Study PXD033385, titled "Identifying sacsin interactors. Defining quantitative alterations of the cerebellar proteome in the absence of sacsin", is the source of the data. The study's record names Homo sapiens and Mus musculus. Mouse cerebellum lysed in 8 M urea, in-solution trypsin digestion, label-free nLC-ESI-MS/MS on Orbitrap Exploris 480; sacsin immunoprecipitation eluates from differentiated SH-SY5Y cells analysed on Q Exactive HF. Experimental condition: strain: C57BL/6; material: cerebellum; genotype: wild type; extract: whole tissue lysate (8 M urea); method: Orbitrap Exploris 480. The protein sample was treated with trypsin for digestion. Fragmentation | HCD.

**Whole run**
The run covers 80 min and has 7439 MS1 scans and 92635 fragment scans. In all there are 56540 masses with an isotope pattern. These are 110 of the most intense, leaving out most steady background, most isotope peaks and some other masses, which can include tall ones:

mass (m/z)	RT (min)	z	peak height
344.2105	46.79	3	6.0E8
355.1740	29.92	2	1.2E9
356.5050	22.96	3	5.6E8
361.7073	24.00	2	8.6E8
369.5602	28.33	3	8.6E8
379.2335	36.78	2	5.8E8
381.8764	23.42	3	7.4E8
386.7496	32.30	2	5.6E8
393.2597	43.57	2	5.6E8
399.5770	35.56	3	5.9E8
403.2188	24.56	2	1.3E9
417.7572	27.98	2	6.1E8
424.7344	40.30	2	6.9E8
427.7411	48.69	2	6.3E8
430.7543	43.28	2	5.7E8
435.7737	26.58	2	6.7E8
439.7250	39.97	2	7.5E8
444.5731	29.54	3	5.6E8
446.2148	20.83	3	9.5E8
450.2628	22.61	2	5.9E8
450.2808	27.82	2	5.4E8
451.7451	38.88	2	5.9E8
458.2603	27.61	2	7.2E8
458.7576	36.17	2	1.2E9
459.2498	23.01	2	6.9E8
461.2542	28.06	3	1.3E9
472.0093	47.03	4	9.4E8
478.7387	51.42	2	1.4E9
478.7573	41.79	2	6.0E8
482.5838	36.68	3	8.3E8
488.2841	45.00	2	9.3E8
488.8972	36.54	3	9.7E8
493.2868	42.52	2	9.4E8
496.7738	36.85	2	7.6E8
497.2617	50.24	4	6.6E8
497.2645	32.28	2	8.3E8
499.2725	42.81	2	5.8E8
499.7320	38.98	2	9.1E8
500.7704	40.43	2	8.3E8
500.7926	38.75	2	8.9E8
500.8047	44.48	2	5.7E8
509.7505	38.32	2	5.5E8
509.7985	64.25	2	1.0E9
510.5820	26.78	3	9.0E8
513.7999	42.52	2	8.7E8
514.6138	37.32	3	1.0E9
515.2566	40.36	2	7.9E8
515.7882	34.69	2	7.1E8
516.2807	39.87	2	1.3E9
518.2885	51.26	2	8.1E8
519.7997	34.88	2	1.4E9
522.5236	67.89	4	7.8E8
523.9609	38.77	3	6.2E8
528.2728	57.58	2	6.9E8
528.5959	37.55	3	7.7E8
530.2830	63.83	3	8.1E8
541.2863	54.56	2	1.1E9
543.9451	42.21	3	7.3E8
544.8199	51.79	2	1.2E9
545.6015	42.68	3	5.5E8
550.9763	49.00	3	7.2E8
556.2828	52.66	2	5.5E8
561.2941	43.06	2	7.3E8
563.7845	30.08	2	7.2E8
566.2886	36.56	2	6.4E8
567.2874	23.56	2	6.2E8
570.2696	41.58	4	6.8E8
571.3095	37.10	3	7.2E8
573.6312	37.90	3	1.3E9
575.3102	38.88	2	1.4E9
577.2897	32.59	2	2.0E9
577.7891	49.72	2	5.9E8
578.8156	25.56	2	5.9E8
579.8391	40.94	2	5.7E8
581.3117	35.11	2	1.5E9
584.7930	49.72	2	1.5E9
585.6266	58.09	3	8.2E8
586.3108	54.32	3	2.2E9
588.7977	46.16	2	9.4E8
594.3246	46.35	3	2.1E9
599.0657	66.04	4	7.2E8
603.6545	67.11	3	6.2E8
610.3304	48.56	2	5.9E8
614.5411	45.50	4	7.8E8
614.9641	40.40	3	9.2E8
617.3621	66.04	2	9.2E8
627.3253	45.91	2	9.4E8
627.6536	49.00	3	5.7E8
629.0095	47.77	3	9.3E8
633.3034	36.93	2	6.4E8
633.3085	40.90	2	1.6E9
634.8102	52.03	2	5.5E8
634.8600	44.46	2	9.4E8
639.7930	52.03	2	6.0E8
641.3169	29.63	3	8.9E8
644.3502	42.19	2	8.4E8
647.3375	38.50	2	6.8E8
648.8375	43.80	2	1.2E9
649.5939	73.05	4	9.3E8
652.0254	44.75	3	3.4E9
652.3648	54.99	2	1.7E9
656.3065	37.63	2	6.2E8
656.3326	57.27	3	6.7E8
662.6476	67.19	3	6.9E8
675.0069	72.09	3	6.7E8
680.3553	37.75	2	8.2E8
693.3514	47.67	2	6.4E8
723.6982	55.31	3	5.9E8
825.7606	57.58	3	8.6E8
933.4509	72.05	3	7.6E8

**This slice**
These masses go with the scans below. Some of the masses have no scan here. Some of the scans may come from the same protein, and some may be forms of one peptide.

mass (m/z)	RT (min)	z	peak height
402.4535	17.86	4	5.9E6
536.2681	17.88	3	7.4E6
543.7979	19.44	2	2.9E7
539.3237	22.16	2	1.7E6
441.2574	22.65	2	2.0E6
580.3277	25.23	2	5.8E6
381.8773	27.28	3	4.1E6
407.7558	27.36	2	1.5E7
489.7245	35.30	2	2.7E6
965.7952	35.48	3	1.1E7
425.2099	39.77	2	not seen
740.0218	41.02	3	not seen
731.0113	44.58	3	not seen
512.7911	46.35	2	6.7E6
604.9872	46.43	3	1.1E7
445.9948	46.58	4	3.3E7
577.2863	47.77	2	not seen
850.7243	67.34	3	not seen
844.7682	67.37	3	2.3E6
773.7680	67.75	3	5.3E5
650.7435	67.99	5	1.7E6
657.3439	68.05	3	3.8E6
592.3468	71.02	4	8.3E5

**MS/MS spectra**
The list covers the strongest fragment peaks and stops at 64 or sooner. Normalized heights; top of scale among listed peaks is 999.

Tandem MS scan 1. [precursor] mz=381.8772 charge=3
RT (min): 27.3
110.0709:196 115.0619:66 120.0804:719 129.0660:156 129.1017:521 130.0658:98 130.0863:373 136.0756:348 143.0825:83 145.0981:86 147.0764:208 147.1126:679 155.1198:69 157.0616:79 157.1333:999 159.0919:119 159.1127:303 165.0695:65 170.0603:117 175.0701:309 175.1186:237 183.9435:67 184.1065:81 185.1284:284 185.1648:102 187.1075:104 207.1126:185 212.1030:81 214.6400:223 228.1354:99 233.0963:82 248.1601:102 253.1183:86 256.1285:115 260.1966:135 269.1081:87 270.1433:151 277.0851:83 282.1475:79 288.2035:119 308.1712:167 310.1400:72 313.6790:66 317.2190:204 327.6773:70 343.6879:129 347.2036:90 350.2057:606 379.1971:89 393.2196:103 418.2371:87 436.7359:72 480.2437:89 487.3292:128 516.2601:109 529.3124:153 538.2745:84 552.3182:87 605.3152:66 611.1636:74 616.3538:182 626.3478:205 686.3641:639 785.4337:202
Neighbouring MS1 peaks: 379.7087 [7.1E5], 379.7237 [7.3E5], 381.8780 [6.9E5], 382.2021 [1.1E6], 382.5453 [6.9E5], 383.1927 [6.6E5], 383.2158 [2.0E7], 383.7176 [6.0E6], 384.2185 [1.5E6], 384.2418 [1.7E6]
Candidates:
1) ALSSVGLHMTK | 0.99
Protein: Spliceosome associated factor 3, U4/U6 recycling protein (Sart3, Q9JLI8)
Ion assignments: imm(H) (110.0709); y1-H2O (129.1017); y1-NH3 (130.0863); y1 (147.1126); a2 (157.1333); b2 (185.1284); y2 (248.1601); int GLH (308.1712); y6(2+) (343.6879); y3 (379.1971); y7(2+) (393.2196); y8(2+) (436.7359); y4 (516.2601); y6 (686.3641); y7 (785.4337)

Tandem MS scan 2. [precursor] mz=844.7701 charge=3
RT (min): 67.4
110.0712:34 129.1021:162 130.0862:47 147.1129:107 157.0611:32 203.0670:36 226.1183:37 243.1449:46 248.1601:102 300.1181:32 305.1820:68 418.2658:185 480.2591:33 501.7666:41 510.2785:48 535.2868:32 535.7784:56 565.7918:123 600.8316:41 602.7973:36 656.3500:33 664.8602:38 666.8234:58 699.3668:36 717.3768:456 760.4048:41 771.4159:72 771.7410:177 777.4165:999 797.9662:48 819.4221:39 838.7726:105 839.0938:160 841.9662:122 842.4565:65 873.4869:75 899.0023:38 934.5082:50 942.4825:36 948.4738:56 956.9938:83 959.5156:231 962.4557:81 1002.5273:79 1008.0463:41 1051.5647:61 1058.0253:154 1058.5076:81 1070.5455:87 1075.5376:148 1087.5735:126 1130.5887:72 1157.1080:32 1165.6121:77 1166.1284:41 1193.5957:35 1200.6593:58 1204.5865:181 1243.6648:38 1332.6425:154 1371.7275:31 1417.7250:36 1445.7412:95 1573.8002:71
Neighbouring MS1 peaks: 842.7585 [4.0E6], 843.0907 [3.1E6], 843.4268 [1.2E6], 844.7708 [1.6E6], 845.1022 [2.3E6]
Candidates:
1) SDPTYRELIEQLQNKPSDLGTK | 0.99
Protein: Stress-induced-phosphoprotein 1 (Stip1, Q60864)
Ion assignments: y1-H2O (129.1021); y1-NH3 (130.0862); y1 (147.1129); b2 (203.0670); int NK (243.1449); y2 (248.1601); b3 (300.1181); y3 (305.1820); y4 (418.2658); y9(2+) (480.2591); y10-H2O(2+) (535.2868); y10-NH3(2+) (535.7784); y11(2+) (600.8316); b10(2+) (602.7973); y12-NH3(2+) (656.3500); y12(2+) (664.8602); b11(2+) (666.8234); y7-H2O (699.3668); y7 (717.3768); y14-NH3(2+) (777.4165); parent-H2O(3+) (838.7726); parent-NH3(3+) (839.0938); y15(2+) (842.4565); y9-NH3 (942.4825); b16-NH3(2+) (948.4738); b16(2+) (956.9938); y9 (959.5156); b8 (962.4557); b18(2+) (1058.0253); b9-NH3 (1058.5076); y10-NH3 (1070.5455); b9 (1075.5376); y10 (1087.5735); y20-NH3(2+) (1157.1080); y20(2+) (1165.6121); b21(2+) (1193.5957); y11 (1200.6593); b10 (1204.5865); b11 (1332.6425); a12 (1417.7250); b12 (1445.7412); b13 (1573.8002)

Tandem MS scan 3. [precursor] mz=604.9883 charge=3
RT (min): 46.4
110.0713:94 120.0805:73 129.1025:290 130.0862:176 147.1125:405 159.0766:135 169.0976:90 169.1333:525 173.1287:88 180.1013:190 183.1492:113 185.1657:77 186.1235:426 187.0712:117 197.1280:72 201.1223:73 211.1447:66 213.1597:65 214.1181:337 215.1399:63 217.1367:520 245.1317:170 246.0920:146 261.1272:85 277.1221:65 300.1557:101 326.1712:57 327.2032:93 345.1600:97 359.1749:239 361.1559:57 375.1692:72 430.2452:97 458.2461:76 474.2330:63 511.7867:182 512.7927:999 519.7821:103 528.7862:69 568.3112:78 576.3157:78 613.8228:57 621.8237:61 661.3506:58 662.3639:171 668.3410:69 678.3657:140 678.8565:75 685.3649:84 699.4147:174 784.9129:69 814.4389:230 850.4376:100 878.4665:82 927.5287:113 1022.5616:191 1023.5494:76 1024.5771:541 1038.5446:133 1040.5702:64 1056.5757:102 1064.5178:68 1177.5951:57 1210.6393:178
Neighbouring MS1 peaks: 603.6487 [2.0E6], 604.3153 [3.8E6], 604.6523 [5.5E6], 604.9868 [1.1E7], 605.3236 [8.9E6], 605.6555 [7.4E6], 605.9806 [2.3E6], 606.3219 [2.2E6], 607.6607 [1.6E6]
Candidates: not identified

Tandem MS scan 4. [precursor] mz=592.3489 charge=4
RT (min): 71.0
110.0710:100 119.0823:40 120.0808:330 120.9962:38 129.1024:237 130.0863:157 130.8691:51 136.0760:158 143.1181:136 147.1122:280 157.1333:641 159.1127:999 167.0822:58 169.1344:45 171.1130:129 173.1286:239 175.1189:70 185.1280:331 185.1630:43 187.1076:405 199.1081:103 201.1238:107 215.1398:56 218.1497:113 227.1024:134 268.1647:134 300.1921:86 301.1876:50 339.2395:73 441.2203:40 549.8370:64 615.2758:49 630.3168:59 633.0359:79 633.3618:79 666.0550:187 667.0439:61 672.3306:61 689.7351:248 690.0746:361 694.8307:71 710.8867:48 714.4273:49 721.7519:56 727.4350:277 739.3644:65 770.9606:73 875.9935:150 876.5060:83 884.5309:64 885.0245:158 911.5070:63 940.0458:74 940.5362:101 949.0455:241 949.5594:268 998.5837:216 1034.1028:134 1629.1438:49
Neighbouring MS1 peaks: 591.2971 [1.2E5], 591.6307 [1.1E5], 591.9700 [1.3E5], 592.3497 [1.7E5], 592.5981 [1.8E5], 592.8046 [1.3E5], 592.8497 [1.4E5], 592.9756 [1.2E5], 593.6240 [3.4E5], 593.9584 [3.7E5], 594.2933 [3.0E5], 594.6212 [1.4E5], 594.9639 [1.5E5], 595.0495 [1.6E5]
Candidates:
1) SVLAVENLLTLDRLRQEVAVK | 0.98
Protein: Kinesin-like protein KIF13B (KIF13B, Q9NQT8, Homo sapiens)
Ion assignments: y1-H2O (129.1024); y1-NH3 (130.0863); int AV-CO (143.1181); y1 (147.1122); int LA-CO (157.1333); y3(2+) (159.1127); int AV (171.1130); int LA (185.1280); b2 (187.1076); int LT (215.1398); b3 (300.1921); y9(2+) (549.8370); y16(3+) (633.0359); y17(3+) (666.0550); y18(3+) (689.7351); y18(3+) M+1 (690.0746); y12(2+) (714.4273); y19(3+) (727.4350); y13(2+) (770.9606); y15(2+) (884.5309); y16-H2O(2+) (940.0458); y16-NH3(2+) (940.5362); y16(2+) (949.0455); y17(2+) (998.5837); y18(2+) (1034.1028)

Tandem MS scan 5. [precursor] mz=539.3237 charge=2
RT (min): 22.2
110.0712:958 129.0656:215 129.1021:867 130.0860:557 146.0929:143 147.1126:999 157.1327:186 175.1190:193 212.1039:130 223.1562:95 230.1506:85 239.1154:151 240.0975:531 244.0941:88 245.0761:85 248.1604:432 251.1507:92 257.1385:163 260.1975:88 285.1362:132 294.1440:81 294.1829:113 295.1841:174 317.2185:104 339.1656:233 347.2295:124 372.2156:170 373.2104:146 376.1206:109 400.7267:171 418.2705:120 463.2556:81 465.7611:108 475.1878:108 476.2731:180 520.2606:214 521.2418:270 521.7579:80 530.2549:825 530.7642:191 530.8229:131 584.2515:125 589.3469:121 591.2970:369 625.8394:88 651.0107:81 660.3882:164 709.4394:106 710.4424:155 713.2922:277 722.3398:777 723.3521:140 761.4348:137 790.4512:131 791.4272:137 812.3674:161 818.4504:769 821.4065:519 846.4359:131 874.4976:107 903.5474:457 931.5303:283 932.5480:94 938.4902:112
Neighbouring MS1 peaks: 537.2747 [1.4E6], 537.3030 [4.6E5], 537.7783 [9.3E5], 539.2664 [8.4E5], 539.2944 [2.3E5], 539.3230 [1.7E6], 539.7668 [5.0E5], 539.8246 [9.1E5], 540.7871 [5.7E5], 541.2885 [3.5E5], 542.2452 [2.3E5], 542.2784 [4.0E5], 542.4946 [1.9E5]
Candidates:
1) RAVYVATGLK | 0.99
Protein: Calcium uptake protein 3, mitochondrial (Micu3, Q9CTY5)
Ion assignments: y1-H2O (129.1021); y1-NH3 (130.0860); y1 (147.1126); y2 (260.1975); y3 (317.2185); b7-H2O(2+) (372.2156); b8-H2O(2+) (400.7267); y4 (418.2705); b5 (589.3469); b6 (660.3882); b7 (761.4348); b8 (818.4504); y9-H2O (903.5474); b9 (931.5303)

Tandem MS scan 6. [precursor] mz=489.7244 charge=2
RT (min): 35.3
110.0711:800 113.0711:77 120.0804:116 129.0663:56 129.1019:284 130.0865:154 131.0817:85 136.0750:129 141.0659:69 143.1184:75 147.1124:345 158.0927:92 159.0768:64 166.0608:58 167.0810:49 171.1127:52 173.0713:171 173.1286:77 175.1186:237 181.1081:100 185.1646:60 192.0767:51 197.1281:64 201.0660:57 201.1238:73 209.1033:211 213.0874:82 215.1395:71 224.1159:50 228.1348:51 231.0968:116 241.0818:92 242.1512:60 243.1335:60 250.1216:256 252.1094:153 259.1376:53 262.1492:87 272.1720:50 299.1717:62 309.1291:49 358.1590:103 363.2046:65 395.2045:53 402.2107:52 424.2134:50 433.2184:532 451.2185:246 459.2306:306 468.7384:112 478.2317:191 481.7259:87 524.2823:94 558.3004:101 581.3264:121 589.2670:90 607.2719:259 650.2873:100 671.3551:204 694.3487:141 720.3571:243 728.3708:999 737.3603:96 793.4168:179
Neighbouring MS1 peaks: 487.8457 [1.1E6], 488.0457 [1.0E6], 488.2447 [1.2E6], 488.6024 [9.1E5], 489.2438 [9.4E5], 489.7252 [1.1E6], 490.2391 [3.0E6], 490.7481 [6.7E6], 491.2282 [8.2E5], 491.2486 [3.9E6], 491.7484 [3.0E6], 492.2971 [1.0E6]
Candidates:
1) EELEDICK | 0.99
Protein: Spliceosome associated factor 3, U4/U6 recycling protein (Sart3, Q9JLI8)
Ion assignments: y1-H2O (129.1019); y1-NH3 (130.0865); y1 (147.1124); a2 (231.0968); b2-H2O (241.0818); y2 (250.1216); y3 (363.2046); y4 (478.2317); y5-H2O (589.2670); y5 (607.2719); y6 (720.3571)

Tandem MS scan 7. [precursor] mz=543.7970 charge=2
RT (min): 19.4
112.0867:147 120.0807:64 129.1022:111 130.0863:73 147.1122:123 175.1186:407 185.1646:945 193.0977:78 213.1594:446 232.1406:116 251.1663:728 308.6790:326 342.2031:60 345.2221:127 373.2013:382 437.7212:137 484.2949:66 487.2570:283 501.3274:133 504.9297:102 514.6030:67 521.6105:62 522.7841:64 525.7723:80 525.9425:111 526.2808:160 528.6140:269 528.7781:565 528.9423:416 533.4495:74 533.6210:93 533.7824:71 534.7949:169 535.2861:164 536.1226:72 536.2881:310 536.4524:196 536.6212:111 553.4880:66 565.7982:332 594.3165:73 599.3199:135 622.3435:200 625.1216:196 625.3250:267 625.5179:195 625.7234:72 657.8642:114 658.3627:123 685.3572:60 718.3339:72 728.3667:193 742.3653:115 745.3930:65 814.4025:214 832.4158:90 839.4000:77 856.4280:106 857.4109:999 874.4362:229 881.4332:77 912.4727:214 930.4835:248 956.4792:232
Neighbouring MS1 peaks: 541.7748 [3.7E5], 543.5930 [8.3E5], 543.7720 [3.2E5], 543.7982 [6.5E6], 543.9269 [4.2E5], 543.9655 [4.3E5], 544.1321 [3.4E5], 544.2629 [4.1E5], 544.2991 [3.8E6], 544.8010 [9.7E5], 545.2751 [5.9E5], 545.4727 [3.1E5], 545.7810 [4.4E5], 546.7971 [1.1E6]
Candidates:
1) LVEEDRIGR | 0.99
Protein: Proline-rich transmembrane protein 2 (Prrt2, E9PUL5)
Ion assignments: imm(R-NH3) (112.0867); y1 (175.1186); a2 (185.1646); b2 (213.1594); y2 (232.1406); y4(2+) (251.1663); y5(2+) (308.6790); b3 (342.2031); y3 (345.2221); y6(2+) (373.2013); y7(2+) (437.7212); y4-NH3 (484.2949); y8(2+) (487.2570); y4 (501.3274); parent-H2O(2+) (534.7949); parent-NH3(2+) (535.2861); y5-NH3 (599.3199); y6-NH3 (728.3667); b6 (742.3653); y6 (745.3930); y7-H2O (856.4280); y7-NH3 (857.4109); y7 (874.4362); b8 (912.4727); y8-NH3 (956.4792)

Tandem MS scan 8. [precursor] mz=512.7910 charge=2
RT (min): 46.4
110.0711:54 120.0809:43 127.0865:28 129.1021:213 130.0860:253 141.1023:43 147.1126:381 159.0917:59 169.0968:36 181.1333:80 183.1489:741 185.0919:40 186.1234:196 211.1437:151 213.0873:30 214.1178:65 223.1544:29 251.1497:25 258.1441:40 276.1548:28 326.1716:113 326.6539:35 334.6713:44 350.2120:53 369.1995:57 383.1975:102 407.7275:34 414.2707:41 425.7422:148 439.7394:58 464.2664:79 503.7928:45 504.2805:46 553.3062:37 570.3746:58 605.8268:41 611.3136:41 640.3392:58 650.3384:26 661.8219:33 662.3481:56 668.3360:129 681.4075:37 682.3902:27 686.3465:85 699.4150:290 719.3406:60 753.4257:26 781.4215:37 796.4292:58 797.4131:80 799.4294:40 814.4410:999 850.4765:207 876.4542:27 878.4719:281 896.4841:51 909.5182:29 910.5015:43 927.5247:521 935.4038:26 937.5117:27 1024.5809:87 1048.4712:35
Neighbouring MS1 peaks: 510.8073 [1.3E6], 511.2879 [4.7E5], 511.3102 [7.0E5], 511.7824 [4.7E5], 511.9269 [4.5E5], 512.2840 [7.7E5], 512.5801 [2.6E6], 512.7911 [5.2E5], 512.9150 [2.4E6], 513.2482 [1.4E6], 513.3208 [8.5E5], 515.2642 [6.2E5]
Candidates:
1) PIDERGPIK | 0.99
Protein: ATP synthase F(1) complex catalytic subunit beta, mitochondrial (Atp5f1b, P56480)
Ion assignments: y1-H2O (129.1021); y1-NH3 (130.0860); y1 (147.1126); a2 (183.1489); b2 (211.1437); b3 (326.1716); b6(2+) (334.6713); y6(2+) (350.2120); b7(2+) (383.1975); y7(2+) (407.7275); y4 (414.2707); b8(2+) (439.7394); y8(2+) (464.2664); parent-NH3(2+) (504.2805); y5 (570.3746); b5 (611.3136); a6 (640.3392); b6 (668.3360); y6-H2O (681.4075); y6-NH3 (682.3902); y6 (699.4150); y7-H2O (796.4292); y7-NH3 (797.4131); y7 (814.4410); a8 (850.4765); b8 (878.4719); y8-H2O (909.5182); y8-NH3 (910.5015); y8 (927.5247); parent (1024.5809)

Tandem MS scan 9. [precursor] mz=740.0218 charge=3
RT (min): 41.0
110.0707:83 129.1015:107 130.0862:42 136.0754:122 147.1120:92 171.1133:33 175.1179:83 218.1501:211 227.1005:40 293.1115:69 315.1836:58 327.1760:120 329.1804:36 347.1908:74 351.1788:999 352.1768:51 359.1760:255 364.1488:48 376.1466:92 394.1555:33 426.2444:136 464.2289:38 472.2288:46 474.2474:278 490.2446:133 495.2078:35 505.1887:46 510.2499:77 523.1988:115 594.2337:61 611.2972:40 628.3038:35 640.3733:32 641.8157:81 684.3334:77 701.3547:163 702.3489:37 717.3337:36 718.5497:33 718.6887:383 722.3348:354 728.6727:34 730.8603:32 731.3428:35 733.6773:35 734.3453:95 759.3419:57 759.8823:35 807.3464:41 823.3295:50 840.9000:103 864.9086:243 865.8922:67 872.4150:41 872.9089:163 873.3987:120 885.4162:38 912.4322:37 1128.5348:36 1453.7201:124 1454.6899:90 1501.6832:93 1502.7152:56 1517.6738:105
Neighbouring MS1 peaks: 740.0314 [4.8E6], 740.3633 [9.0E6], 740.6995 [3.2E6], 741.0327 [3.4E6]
Candidates:
1) RRAMADPEVQQIMSDPAM(ox)R | 0.55
2) RRAMADPEVQQIM(ox)SDPAMR | 0.30
Protein: Stress-induced-phosphoprotein 1 (Stip1, Q60864)
Ion assignments for the first candidate: y1 (175.1179); b6(2+) (351.1788); y4-CH4SO (426.2444); b8(2+) (464.2289); y4 (490.2446); y6-CH4SO (628.3038); b11(2+) (641.8157); b6-NH3 (684.3334); b6 (701.3547); parent-CH4SO(3+) (718.6887); parent-NH3(3+) (734.3453); y7-CH4SO (759.3419); y7 (823.3295); b15(2+) (864.9086)

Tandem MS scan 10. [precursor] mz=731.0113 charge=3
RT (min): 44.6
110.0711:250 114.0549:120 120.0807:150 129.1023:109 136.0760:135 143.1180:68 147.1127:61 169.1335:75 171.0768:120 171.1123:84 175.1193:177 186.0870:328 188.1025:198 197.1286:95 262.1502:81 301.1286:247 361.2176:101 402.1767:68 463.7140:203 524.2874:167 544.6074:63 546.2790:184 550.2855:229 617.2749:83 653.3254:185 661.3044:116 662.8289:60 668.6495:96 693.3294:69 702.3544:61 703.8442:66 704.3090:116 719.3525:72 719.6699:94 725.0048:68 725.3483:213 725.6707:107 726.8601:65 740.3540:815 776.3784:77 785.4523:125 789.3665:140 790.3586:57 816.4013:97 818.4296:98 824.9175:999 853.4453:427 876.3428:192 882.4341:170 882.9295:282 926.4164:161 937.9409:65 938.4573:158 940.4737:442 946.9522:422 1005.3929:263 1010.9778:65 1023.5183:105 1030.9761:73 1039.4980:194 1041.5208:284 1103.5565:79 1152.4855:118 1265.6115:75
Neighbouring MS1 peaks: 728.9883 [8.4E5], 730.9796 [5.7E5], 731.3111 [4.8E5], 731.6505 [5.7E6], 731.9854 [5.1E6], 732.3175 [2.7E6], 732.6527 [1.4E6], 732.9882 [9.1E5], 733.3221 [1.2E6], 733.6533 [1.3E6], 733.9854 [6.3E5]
Candidates:
1) (ac)-AGQEDPVQREIHQDWANR | 0.99
Protein: Protein BRICK1 (Brk1, Q91VR8)
Ion assignments: imm(H) (110.0711); b1 (114.0549); int PV-CO (169.1335); b2 (171.0768); y1 (175.1193); int GQ (186.0870); int PV (197.1286); y7(2+) (463.7140); y4 (546.2790); y5 (661.3044); y10(2+) (662.8289); b12-NH3(2+) (693.3294); parent-H2O(3+) (725.0048); parent-NH3(3+) (725.3483); y11(2+) (726.8601); y6 (789.3665); y13-NH3(2+) (816.4013); y13(2+) (824.9175); y14(2+) (882.4341); y14(2+) M+1 (882.9295); y7 (926.4164); y15-H2O(2+) (937.9409); y15(2+) (946.9522); y16(2+) (1010.9778); y17-NH3(2+) (1030.9761); y8 (1039.4980); b11 (1265.6115)

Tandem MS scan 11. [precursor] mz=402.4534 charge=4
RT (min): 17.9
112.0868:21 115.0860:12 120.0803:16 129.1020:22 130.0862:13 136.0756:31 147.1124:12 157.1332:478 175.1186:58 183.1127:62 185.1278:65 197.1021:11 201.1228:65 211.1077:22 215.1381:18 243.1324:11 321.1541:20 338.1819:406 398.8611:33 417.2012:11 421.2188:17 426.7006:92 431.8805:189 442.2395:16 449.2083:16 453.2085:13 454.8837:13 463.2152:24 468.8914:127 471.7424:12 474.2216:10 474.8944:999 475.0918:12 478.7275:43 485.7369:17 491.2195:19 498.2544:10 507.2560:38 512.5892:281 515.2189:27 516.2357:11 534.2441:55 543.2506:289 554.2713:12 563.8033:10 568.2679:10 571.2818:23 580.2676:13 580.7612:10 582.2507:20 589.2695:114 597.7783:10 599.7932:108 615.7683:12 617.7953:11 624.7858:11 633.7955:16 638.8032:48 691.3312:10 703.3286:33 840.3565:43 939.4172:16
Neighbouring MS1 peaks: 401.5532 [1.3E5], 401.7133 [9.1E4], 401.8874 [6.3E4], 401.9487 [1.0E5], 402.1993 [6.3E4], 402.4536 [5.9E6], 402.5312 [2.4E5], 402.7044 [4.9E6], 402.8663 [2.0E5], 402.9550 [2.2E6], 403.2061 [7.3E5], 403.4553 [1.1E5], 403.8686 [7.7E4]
Candidates:
1) AIEVGRENREDYR | 0.99
Protein: Stress-induced-phosphoprotein 1 (Stip1, Q60864)
Ion assignments: imm(R-NH3) (112.0868); imm(Y) (136.0756); a2 (157.1332); y1 (175.1186); b2 (185.1278); int IE-CO (215.1381); int IE (243.1324); y2-NH3 (321.1541); y2 (338.1819); y9(3+) (398.8611); y6(2+) (426.7006); y10(3+) (431.8805); int EVGR (442.2395); y3 (453.2085); y11(3+) (474.8944); y7(2+) (491.2195); y12(3+) (512.5892); int NRED (515.2189); y4 (582.2507); y9-NH3(2+) (589.2695); y9(2+) (597.7783); y10-NH3(2+) (638.8032); y11-NH3(2+) (703.3286)

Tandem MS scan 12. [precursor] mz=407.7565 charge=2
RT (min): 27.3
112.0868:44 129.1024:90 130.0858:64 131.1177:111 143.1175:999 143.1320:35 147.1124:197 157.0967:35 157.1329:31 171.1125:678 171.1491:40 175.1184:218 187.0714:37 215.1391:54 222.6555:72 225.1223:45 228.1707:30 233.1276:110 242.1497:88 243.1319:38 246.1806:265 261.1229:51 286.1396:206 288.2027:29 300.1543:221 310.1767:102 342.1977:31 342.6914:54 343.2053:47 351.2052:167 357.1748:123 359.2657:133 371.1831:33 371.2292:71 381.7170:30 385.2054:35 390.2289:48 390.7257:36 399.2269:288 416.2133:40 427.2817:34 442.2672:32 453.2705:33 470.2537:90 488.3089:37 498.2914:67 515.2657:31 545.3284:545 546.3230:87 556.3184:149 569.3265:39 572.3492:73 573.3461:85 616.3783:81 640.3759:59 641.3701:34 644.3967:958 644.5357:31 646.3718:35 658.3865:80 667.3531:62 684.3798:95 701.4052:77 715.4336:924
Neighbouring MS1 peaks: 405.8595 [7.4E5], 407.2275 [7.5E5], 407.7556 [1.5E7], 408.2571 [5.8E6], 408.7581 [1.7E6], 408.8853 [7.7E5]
Candidates:
1) VAVGEIVK | 0.99
Protein: Phospholipid-transporting ATPase IA (Atp8a1, P70704)
Ion assignments: y1-H2O (129.1024); y1-NH3 (130.0858); a2 (143.1175); y1 (147.1124); int VG (157.0967); b2 (171.1125); int GE (187.0714); int EI-CO (215.1391); int EI-H2O (225.1223); y2-H2O (228.1707); int EI (243.1319); y2 (246.1806); int VGE (286.1396); int GEI (300.1543); int AVGE (357.1748); y3 (359.2657); y4 (488.3089); y5 (545.3284); b6 (569.3265); y6 (644.3967); y7 (715.4336)

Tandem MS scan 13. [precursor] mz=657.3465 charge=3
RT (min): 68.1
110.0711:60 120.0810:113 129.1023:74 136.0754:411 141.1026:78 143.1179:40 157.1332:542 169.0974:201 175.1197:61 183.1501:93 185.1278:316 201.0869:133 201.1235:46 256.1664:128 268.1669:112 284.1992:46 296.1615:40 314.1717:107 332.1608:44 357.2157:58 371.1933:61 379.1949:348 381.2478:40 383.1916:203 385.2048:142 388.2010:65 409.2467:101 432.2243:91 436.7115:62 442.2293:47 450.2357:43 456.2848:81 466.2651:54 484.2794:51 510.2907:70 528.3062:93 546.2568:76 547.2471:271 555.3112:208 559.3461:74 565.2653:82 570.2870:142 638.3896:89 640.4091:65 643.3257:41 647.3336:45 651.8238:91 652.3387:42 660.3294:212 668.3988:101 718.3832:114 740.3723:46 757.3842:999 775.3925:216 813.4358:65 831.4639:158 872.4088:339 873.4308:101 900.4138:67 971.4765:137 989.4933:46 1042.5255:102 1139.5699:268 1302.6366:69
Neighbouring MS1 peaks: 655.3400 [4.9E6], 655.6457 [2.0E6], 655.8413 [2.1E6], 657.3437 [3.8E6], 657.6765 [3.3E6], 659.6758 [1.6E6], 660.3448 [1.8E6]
Candidates: unidentified

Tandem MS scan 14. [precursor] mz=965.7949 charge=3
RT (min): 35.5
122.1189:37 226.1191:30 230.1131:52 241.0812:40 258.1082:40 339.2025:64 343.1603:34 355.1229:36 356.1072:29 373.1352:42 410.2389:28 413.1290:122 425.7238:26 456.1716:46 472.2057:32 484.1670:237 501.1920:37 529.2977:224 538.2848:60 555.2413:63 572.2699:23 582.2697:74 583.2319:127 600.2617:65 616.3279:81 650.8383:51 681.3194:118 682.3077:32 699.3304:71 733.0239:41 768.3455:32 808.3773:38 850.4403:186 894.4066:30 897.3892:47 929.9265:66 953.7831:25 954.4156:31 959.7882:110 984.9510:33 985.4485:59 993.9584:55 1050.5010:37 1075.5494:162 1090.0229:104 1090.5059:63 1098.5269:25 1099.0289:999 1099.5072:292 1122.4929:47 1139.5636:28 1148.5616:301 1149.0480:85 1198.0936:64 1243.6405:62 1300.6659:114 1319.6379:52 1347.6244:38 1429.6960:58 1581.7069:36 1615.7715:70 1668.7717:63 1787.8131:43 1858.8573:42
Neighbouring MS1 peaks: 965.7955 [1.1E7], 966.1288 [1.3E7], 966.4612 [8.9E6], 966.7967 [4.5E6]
Candidates:
1) QEN(deam)GAVVPLQAGDGEEGPAPQPHSPPSTK | 0.99
Protein: Proline-rich transmembrane protein 2 (Prrt2, E9PUL5)
Ion assignments: int PQ (226.1191); a2 (230.1131); b2-NH3 (241.0812); b2 (258.1082); int PLQ (339.2025); int N(deam)GAV (343.1603); b3-H2O (355.1229); b3-NH3 (356.1072); b3 (373.1352); int PLQA (410.2389); b4-NH3 (413.1290); y8(2+) (425.7238); b5-NH3 (484.1670); b5 (501.1920); y5 (529.2977); y10(2+) (538.2848); a6 (572.2699); b6-NH3 (583.2319); b6 (600.2617); y6 (616.3279); y13(2+) (650.8383); b7-H2O (681.3194); b7-NH3 (682.3077); b7 (699.3304); y8 (850.4403); y18(2+) (894.4066); y19(2+) (929.9265); parent-H2O(3+) (959.7882); y20-H2O(2+) (984.9510); y20-NH3(2+) (985.4485); y20(2+) (993.9584); y21(2+) (1050.5010); y10 (1075.5494); y22-H2O(2+) (1090.0229); y22-NH3(2+) (1090.5059); y22(2+) (1099.0289); y23-H2O(2+) (1139.5636); y23(2+) (1148.5616); y24(2+) (1198.0936); y12 (1243.6405); y13 (1300.6659); y27(2+) (1319.6379); y14 (1429.6960); y16 (1615.7715); y18 (1787.8131); y19 (1858.8573)

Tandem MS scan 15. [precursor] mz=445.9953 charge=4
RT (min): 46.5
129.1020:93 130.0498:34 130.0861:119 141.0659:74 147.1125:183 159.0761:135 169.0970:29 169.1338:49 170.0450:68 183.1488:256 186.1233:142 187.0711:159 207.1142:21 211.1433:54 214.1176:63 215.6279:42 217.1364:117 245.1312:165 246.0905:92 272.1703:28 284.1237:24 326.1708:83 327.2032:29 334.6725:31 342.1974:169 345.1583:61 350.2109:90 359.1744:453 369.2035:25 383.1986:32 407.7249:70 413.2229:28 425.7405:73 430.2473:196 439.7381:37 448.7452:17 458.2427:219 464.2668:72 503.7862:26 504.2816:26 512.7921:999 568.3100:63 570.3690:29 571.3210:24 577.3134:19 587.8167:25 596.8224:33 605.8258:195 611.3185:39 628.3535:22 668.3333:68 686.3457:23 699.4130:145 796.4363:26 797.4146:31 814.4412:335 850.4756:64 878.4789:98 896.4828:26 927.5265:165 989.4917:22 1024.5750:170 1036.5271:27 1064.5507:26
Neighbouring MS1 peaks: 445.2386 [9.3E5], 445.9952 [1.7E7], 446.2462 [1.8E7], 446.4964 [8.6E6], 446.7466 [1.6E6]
Relative to scan 8, this peptide measures about 756.38 Da heavier. Shared peaks include that scan's y1, y5, y6, y6(2+), y7, y7(2+), y8 and y8(2+).
Candidates:
1) IMNVIGEPIDERGPIK | 0.99
Protein: ATP synthase F(1) complex catalytic subunit beta, mitochondrial (Atp5f1b, P56480)
Ion assignments: y1-H2O (129.1020); y1-NH3 (130.0861); y1 (147.1125); int GE-CO (159.0761); int PI-CO (183.1488); int NV-CO (186.1233); int GE (187.0711); int PI (211.1433); int NV (214.1176); a2 (217.1364); b2 (245.1312); int MN (246.0905); int GEP (284.1237); int PID (326.1708); int NVI (327.2032); y9(3+) (342.1974); int MNV (345.1583); y6(2+) (350.2109); b3 (359.1744); y7(2+) (407.7249); a4 (430.2473); b4 (458.2427); y8(2+) (464.2668); y9-H2O(2+) (503.7862); y9-NH3(2+) (504.2816); y9(2+) (512.7921); y10-H2O(2+) (568.3100); y5 (570.3690); b5 (571.3210); y10(2+) (577.3134); y11-H2O(2+) (596.8224); y11(2+) (605.8258); b6-NH3 (611.3185); b6 (628.3535); int PIDERG (668.3333); y6 (699.4130); y7-H2O (796.4363); y7-NH3 (797.4146); y7 (814.4412); y8 (927.5265); y9 (1024.5750); b10-H2O (1064.5507)

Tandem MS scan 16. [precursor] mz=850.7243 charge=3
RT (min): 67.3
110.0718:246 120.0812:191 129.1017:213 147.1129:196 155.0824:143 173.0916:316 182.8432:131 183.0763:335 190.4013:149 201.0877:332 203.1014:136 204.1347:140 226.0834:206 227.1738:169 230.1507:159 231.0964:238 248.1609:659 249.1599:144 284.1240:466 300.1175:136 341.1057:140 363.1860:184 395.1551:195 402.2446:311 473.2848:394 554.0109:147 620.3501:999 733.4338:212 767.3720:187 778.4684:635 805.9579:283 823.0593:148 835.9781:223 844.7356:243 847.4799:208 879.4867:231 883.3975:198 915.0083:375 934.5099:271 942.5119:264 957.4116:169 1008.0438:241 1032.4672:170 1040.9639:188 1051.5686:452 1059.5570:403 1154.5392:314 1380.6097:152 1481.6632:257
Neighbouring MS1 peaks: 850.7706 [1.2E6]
Candidates:
1) QNDISINHFTC(cam)DEENIFAAVGR | 0.90
Protein: WD repeat-containing protein 41 (Wdr41, Q3UDP0)
Ion assignments: imm(H) (110.0718); imm(F) (120.0812); b2-NH3 (226.0834); b3-NH3 (341.1057); y4 (402.2446); y5 (473.2848); y6 (620.3501); y7 (733.4338); b7-H2O (767.3720); y8 (847.4799); y15(2+) (883.3975); b16-NH3(2+) (957.4116); y20(2+) (1154.5392); y12 (1380.6097); y13 (1481.6632)

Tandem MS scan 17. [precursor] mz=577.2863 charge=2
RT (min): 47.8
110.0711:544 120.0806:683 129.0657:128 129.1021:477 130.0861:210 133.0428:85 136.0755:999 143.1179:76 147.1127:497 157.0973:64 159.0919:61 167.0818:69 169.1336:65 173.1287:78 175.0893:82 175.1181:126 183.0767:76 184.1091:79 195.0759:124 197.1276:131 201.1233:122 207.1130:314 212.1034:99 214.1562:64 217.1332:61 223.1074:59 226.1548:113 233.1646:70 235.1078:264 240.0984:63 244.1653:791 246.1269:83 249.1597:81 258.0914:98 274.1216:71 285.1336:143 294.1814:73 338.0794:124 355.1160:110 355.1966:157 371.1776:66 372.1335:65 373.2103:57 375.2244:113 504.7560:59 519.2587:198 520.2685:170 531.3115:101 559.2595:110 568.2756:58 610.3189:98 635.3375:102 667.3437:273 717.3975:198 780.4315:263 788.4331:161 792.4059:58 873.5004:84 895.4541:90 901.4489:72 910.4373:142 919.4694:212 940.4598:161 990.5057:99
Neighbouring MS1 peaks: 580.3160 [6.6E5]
Candidates:
1) YAMAWGVVEK | 0.99
Protein: Serine beta-lactamase-like protein LACTB, mitochondrial (Lactb, Q9EP89)
Ion assignments: y1-H2O (129.1021); y1-NH3 (130.0861); imm(Y) (136.0755); y1 (147.1127); imm(W) (159.0919); a2 (207.1130); b2 (235.1078); int AMA (274.1216); y3 (375.2244); y5 (531.3115); y6 (717.3975); y7 (788.4331); y8-H2O (901.4489); y8 (919.4694); y9 (990.5057)

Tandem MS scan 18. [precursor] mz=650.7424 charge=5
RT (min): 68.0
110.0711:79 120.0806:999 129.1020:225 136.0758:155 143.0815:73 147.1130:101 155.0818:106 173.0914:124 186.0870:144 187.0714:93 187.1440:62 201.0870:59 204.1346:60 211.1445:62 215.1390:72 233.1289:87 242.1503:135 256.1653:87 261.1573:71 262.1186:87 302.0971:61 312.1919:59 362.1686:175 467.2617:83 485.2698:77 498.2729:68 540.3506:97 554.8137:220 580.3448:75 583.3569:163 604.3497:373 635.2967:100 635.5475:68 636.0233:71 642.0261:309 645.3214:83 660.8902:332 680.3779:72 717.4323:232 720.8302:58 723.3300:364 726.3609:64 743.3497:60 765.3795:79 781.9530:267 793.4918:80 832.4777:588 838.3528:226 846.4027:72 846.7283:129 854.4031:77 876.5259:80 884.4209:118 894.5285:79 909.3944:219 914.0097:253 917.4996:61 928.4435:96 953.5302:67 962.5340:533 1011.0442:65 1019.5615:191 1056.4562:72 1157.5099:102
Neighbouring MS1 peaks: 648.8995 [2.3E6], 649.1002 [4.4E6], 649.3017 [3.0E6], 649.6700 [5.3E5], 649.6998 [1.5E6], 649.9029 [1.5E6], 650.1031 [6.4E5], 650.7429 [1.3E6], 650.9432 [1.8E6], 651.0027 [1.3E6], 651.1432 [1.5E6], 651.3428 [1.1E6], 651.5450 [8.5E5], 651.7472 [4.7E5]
Candidates:
1) AALQTIGEDQGQNPYTELLVLEAHRDIVR | 0.90
Protein: WD repeat-containing protein 41 (Wdr41, Q3UDP0)
Ion assignments: imm(H) (110.0711); imm(Y) (136.0758); b2 (143.0815); int EA-CO (173.0914); int QG (186.0870); int GE (187.0714); int TI-CO (187.1440); int EA (201.0870); int TI (215.1390); int LQ (242.1503); b3 (256.1653); int GED (302.0971); int PYT (362.1686); b5-H2O (467.2617); b5 (485.2698); y8(2+) (498.2729); y9(2+) (554.8137); b6-H2O (580.3448); y10(2+) (604.3497); y16(3+) (642.0261); y11(2+) (660.8902); y12(2+) (717.4323); y13(2+) (781.9530); y14(2+) (832.4777); y15(2+) (914.0097); y16-H2O(2+) (953.5302); y16(2+) (962.5340); y17-NH3(2+) (1011.0442); y17(2+) (1019.5615)

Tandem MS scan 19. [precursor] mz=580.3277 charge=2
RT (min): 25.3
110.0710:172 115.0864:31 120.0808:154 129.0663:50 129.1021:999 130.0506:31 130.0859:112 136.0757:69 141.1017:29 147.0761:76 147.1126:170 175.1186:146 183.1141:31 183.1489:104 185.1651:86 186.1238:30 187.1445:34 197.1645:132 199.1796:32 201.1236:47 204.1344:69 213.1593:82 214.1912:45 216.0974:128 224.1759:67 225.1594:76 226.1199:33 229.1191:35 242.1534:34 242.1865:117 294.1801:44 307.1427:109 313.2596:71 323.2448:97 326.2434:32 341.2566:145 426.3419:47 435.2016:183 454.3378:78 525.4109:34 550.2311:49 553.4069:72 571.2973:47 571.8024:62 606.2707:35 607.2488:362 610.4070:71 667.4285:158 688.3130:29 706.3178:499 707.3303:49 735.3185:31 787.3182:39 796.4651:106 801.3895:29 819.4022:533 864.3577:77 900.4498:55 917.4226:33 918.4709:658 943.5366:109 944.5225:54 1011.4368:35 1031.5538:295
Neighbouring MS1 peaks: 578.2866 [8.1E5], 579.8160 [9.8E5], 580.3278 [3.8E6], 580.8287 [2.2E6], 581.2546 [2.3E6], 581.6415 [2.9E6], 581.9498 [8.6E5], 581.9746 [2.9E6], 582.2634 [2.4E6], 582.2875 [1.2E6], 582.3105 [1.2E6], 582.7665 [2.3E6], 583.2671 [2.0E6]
Candidates:
1) KLVIVGDGACGK | 0.99
Protein: Transforming protein RhoA (Rhoa, Q9QUI0) (or a close relative)
Ion assignments: int GA (129.0663); y1-H2O (129.1021); y1-NH3 (130.0859); y1 (147.1126); int LV-CO (185.1651); y2-H2O (186.1238); y2 (204.1344); int LV (213.1593); a2 (214.1912); b2-H2O (224.1759); b2-NH3 (225.1594); b2 (242.1865); y3 (307.1427); a3 (313.2596); b3-H2O (323.2448); int LVI (326.2434); b3 (341.2566); a4 (426.3419); y5 (435.2016); b4 (454.3378); a5 (525.4109); y6 (550.2311); b5 (553.4069); y7 (607.2488); y8-H2O (688.3130); y8 (706.3178); y9-H2O (801.3895); y9 (819.4022); y10 (918.4709); y11 (1031.5538)

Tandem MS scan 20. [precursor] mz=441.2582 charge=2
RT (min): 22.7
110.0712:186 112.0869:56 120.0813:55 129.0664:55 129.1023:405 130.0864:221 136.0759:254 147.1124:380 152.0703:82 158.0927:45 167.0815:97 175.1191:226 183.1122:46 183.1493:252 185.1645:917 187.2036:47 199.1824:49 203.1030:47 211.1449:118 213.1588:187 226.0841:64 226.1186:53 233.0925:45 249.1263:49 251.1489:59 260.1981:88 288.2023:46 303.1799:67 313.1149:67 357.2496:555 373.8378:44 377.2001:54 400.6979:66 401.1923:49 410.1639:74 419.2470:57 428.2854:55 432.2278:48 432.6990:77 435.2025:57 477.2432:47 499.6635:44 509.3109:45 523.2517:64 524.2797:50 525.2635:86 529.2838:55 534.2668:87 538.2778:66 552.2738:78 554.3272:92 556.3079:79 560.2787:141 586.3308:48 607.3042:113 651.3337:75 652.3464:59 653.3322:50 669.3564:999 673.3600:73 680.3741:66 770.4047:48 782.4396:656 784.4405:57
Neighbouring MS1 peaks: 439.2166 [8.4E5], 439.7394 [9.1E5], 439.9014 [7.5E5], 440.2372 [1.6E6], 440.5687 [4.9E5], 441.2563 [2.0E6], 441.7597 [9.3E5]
Candidates:
1) VLDS(-h2o)GAPIK | 0.80
2) VLD(-h2o)SGAPIK | 0.10
3) something else | 0.10
Protein: ATP synthase F(1) complex catalytic subunit beta, mitochondrial (Atp5f1b, P56480)
Ion assignments for the first candidate: int GA (129.0664); y1-H2O (129.1023); y1-NH3 (130.0864); y1 (147.1124); int PI-CO (183.1493); a2 (185.1645); int PI (211.1449); b2 (213.1588); int GAP (226.1186); y2 (260.1981); int DS(-h2o)GA (313.1149); y3 (357.2496); y4 (428.2854); b6 (525.2635); y6 (554.3272); y7 (669.3564); y8 (782.4396)

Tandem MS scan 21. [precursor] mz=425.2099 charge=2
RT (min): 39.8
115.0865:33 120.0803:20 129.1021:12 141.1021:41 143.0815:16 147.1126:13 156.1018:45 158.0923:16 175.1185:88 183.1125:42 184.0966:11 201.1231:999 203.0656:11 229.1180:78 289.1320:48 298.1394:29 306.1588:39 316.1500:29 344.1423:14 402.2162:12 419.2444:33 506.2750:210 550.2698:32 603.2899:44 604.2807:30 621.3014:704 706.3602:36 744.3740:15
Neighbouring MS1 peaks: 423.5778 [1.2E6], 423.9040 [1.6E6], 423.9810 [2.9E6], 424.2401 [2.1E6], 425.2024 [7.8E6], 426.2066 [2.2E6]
Candidates:
1) DIDSLMR | 0.99
Protein: Phospholipid-transporting ATPase IA (Atp8a1, P70704)
Ion assignments: y1-NH3 (158.0923); y1 (175.1185); a2 (201.1231); int DS (203.0656); b2 (229.1180); y2-NH3 (289.1320); y2 (306.1588); a3 (316.1500); b3 (344.1423); y3-NH3 (402.2162); y3 (419.2444); y4 (506.2750); y5-H2O (603.2899); y5-NH3 (604.2807); y5 (621.3014)

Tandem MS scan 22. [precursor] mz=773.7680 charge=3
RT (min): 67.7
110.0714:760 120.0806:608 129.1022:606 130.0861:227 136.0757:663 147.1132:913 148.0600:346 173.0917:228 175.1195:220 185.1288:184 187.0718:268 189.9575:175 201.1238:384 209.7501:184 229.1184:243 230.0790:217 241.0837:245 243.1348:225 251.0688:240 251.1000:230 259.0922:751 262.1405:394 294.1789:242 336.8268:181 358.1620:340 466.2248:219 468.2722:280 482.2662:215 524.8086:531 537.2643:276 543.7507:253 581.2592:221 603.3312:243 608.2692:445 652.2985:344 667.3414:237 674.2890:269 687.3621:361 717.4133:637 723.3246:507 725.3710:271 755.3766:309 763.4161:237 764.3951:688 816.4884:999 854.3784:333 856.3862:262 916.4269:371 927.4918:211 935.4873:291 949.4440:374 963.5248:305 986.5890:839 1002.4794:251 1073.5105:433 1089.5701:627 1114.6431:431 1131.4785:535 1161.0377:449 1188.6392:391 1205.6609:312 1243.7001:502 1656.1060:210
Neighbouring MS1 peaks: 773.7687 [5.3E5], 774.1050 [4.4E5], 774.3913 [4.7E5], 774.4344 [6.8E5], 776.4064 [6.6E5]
Candidates:
1) RSIKYDSLLEQGLVEAALVSK | 0.90
Protein: Histone-lysine N-methyltransferase NSD2 (Nsd2, Q8BVE8)
Ion assignments: y1-H2O (129.1022); y1-NH3 (130.0861); imm(Y) (136.0757); y1 (147.1132); b8(2+) (482.2662); b10(2+) (603.3312); b12-NH3(2+) (687.3621); y7 (717.4133); b6 (763.4161); y8 (816.4884); b8 (963.5248); y10 (986.5890); y11 (1114.6431); b10-NH3 (1188.6392); b10 (1205.6609); y12 (1243.7001)

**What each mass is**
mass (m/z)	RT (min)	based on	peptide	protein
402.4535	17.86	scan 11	AIEVGRENREDYR	Stip1
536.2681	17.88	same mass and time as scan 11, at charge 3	AIEVGRENREDYR	Stip1
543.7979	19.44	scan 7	LVEEDRIGR	Prrt2
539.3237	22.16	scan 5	RAVYVATGLK	Micu3
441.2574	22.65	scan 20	VLDS(-h2o)GAPIK (site uncertain)	Atp5f1b
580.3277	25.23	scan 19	KLVIVGDGACGK	Rhoa (or a close relative)
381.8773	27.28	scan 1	ALSSVGLHMTK	Sart3
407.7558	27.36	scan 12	VAVGEIVK	Atp8a1
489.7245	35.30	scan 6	EELEDICK	Sart3
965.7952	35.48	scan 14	QEN(deam)GAVVPLQAGDGEEGPAPQPHSPPSTK	Prrt2
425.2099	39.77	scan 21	DIDSLMR	Atp8a1
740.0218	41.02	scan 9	RRAMADPEVQQIMSDPAM(ox)R (site uncertain)	Stip1
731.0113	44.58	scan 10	(ac)-AGQEDPVQREIHQDWANR	Brk1
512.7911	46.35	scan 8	PIDERGPIK	Atp5f1b
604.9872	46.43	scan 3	unknown	-
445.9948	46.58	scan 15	IMNVIGEPIDERGPIK	Atp5f1b
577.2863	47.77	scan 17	YAMAWGVVEK	Lactb
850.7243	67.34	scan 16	QNDISINHFTC(cam)DEENIFAAVGR	Wdr41
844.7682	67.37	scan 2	SDPTYRELIEQLQNKPSDLGTK	Stip1
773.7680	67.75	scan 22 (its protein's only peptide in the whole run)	RSIKYDSLLEQGLVEAALVSK	Nsd2 (rests on one peptide)
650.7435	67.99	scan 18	AALQTIGEDQGQNPYTELLVLEAHRDIVR	Wdr41
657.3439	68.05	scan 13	unknown	-
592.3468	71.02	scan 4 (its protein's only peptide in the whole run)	SVLAVENLLTLDRLRQEVAVK	KIF13B (rests on one peptide)

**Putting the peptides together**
- Scans 1 and 6: 2 peptides of Spliceosome associated factor 3, U4/U6 recycling protein (Sart3, Q9JLI8). These scans cover residues 214-224 and 815-822 of its 962 residues.
- Scans 2, 9 and 11: 3 peptides of Stress-induced-phosphoprotein 1 (Stip1, Q60864). These scans cover residues 148-169, 285-297 and 487-505 of its 543 residues.
- Scans 7 and 14: 2 peptides of Proline-rich transmembrane protein 2 (Prrt2, E9PUL5). These scans cover residues 185-213 and 228-236 of its 346 residues.
- Scans 8, 15 and 20: 3 peptides of ATP synthase F(1) complex catalytic subunit beta, mitochondrial (Atp5f1b, P56480). These scans cover residues 125-133 and 144-159 of its 529 residues.
- Scans 12 and 21: 2 peptides of Phospholipid-transporting ATPase IA (Atp8a1, P70704). These scans cover residues 151-158 and 208-214 of its 1164 residues.
- Scans 16 and 18: 2 peptides of WD repeat-containing protein 41 (Wdr41, Q3UDP0). These scans cover residues 19-47 and 281-302 of its 460 residues.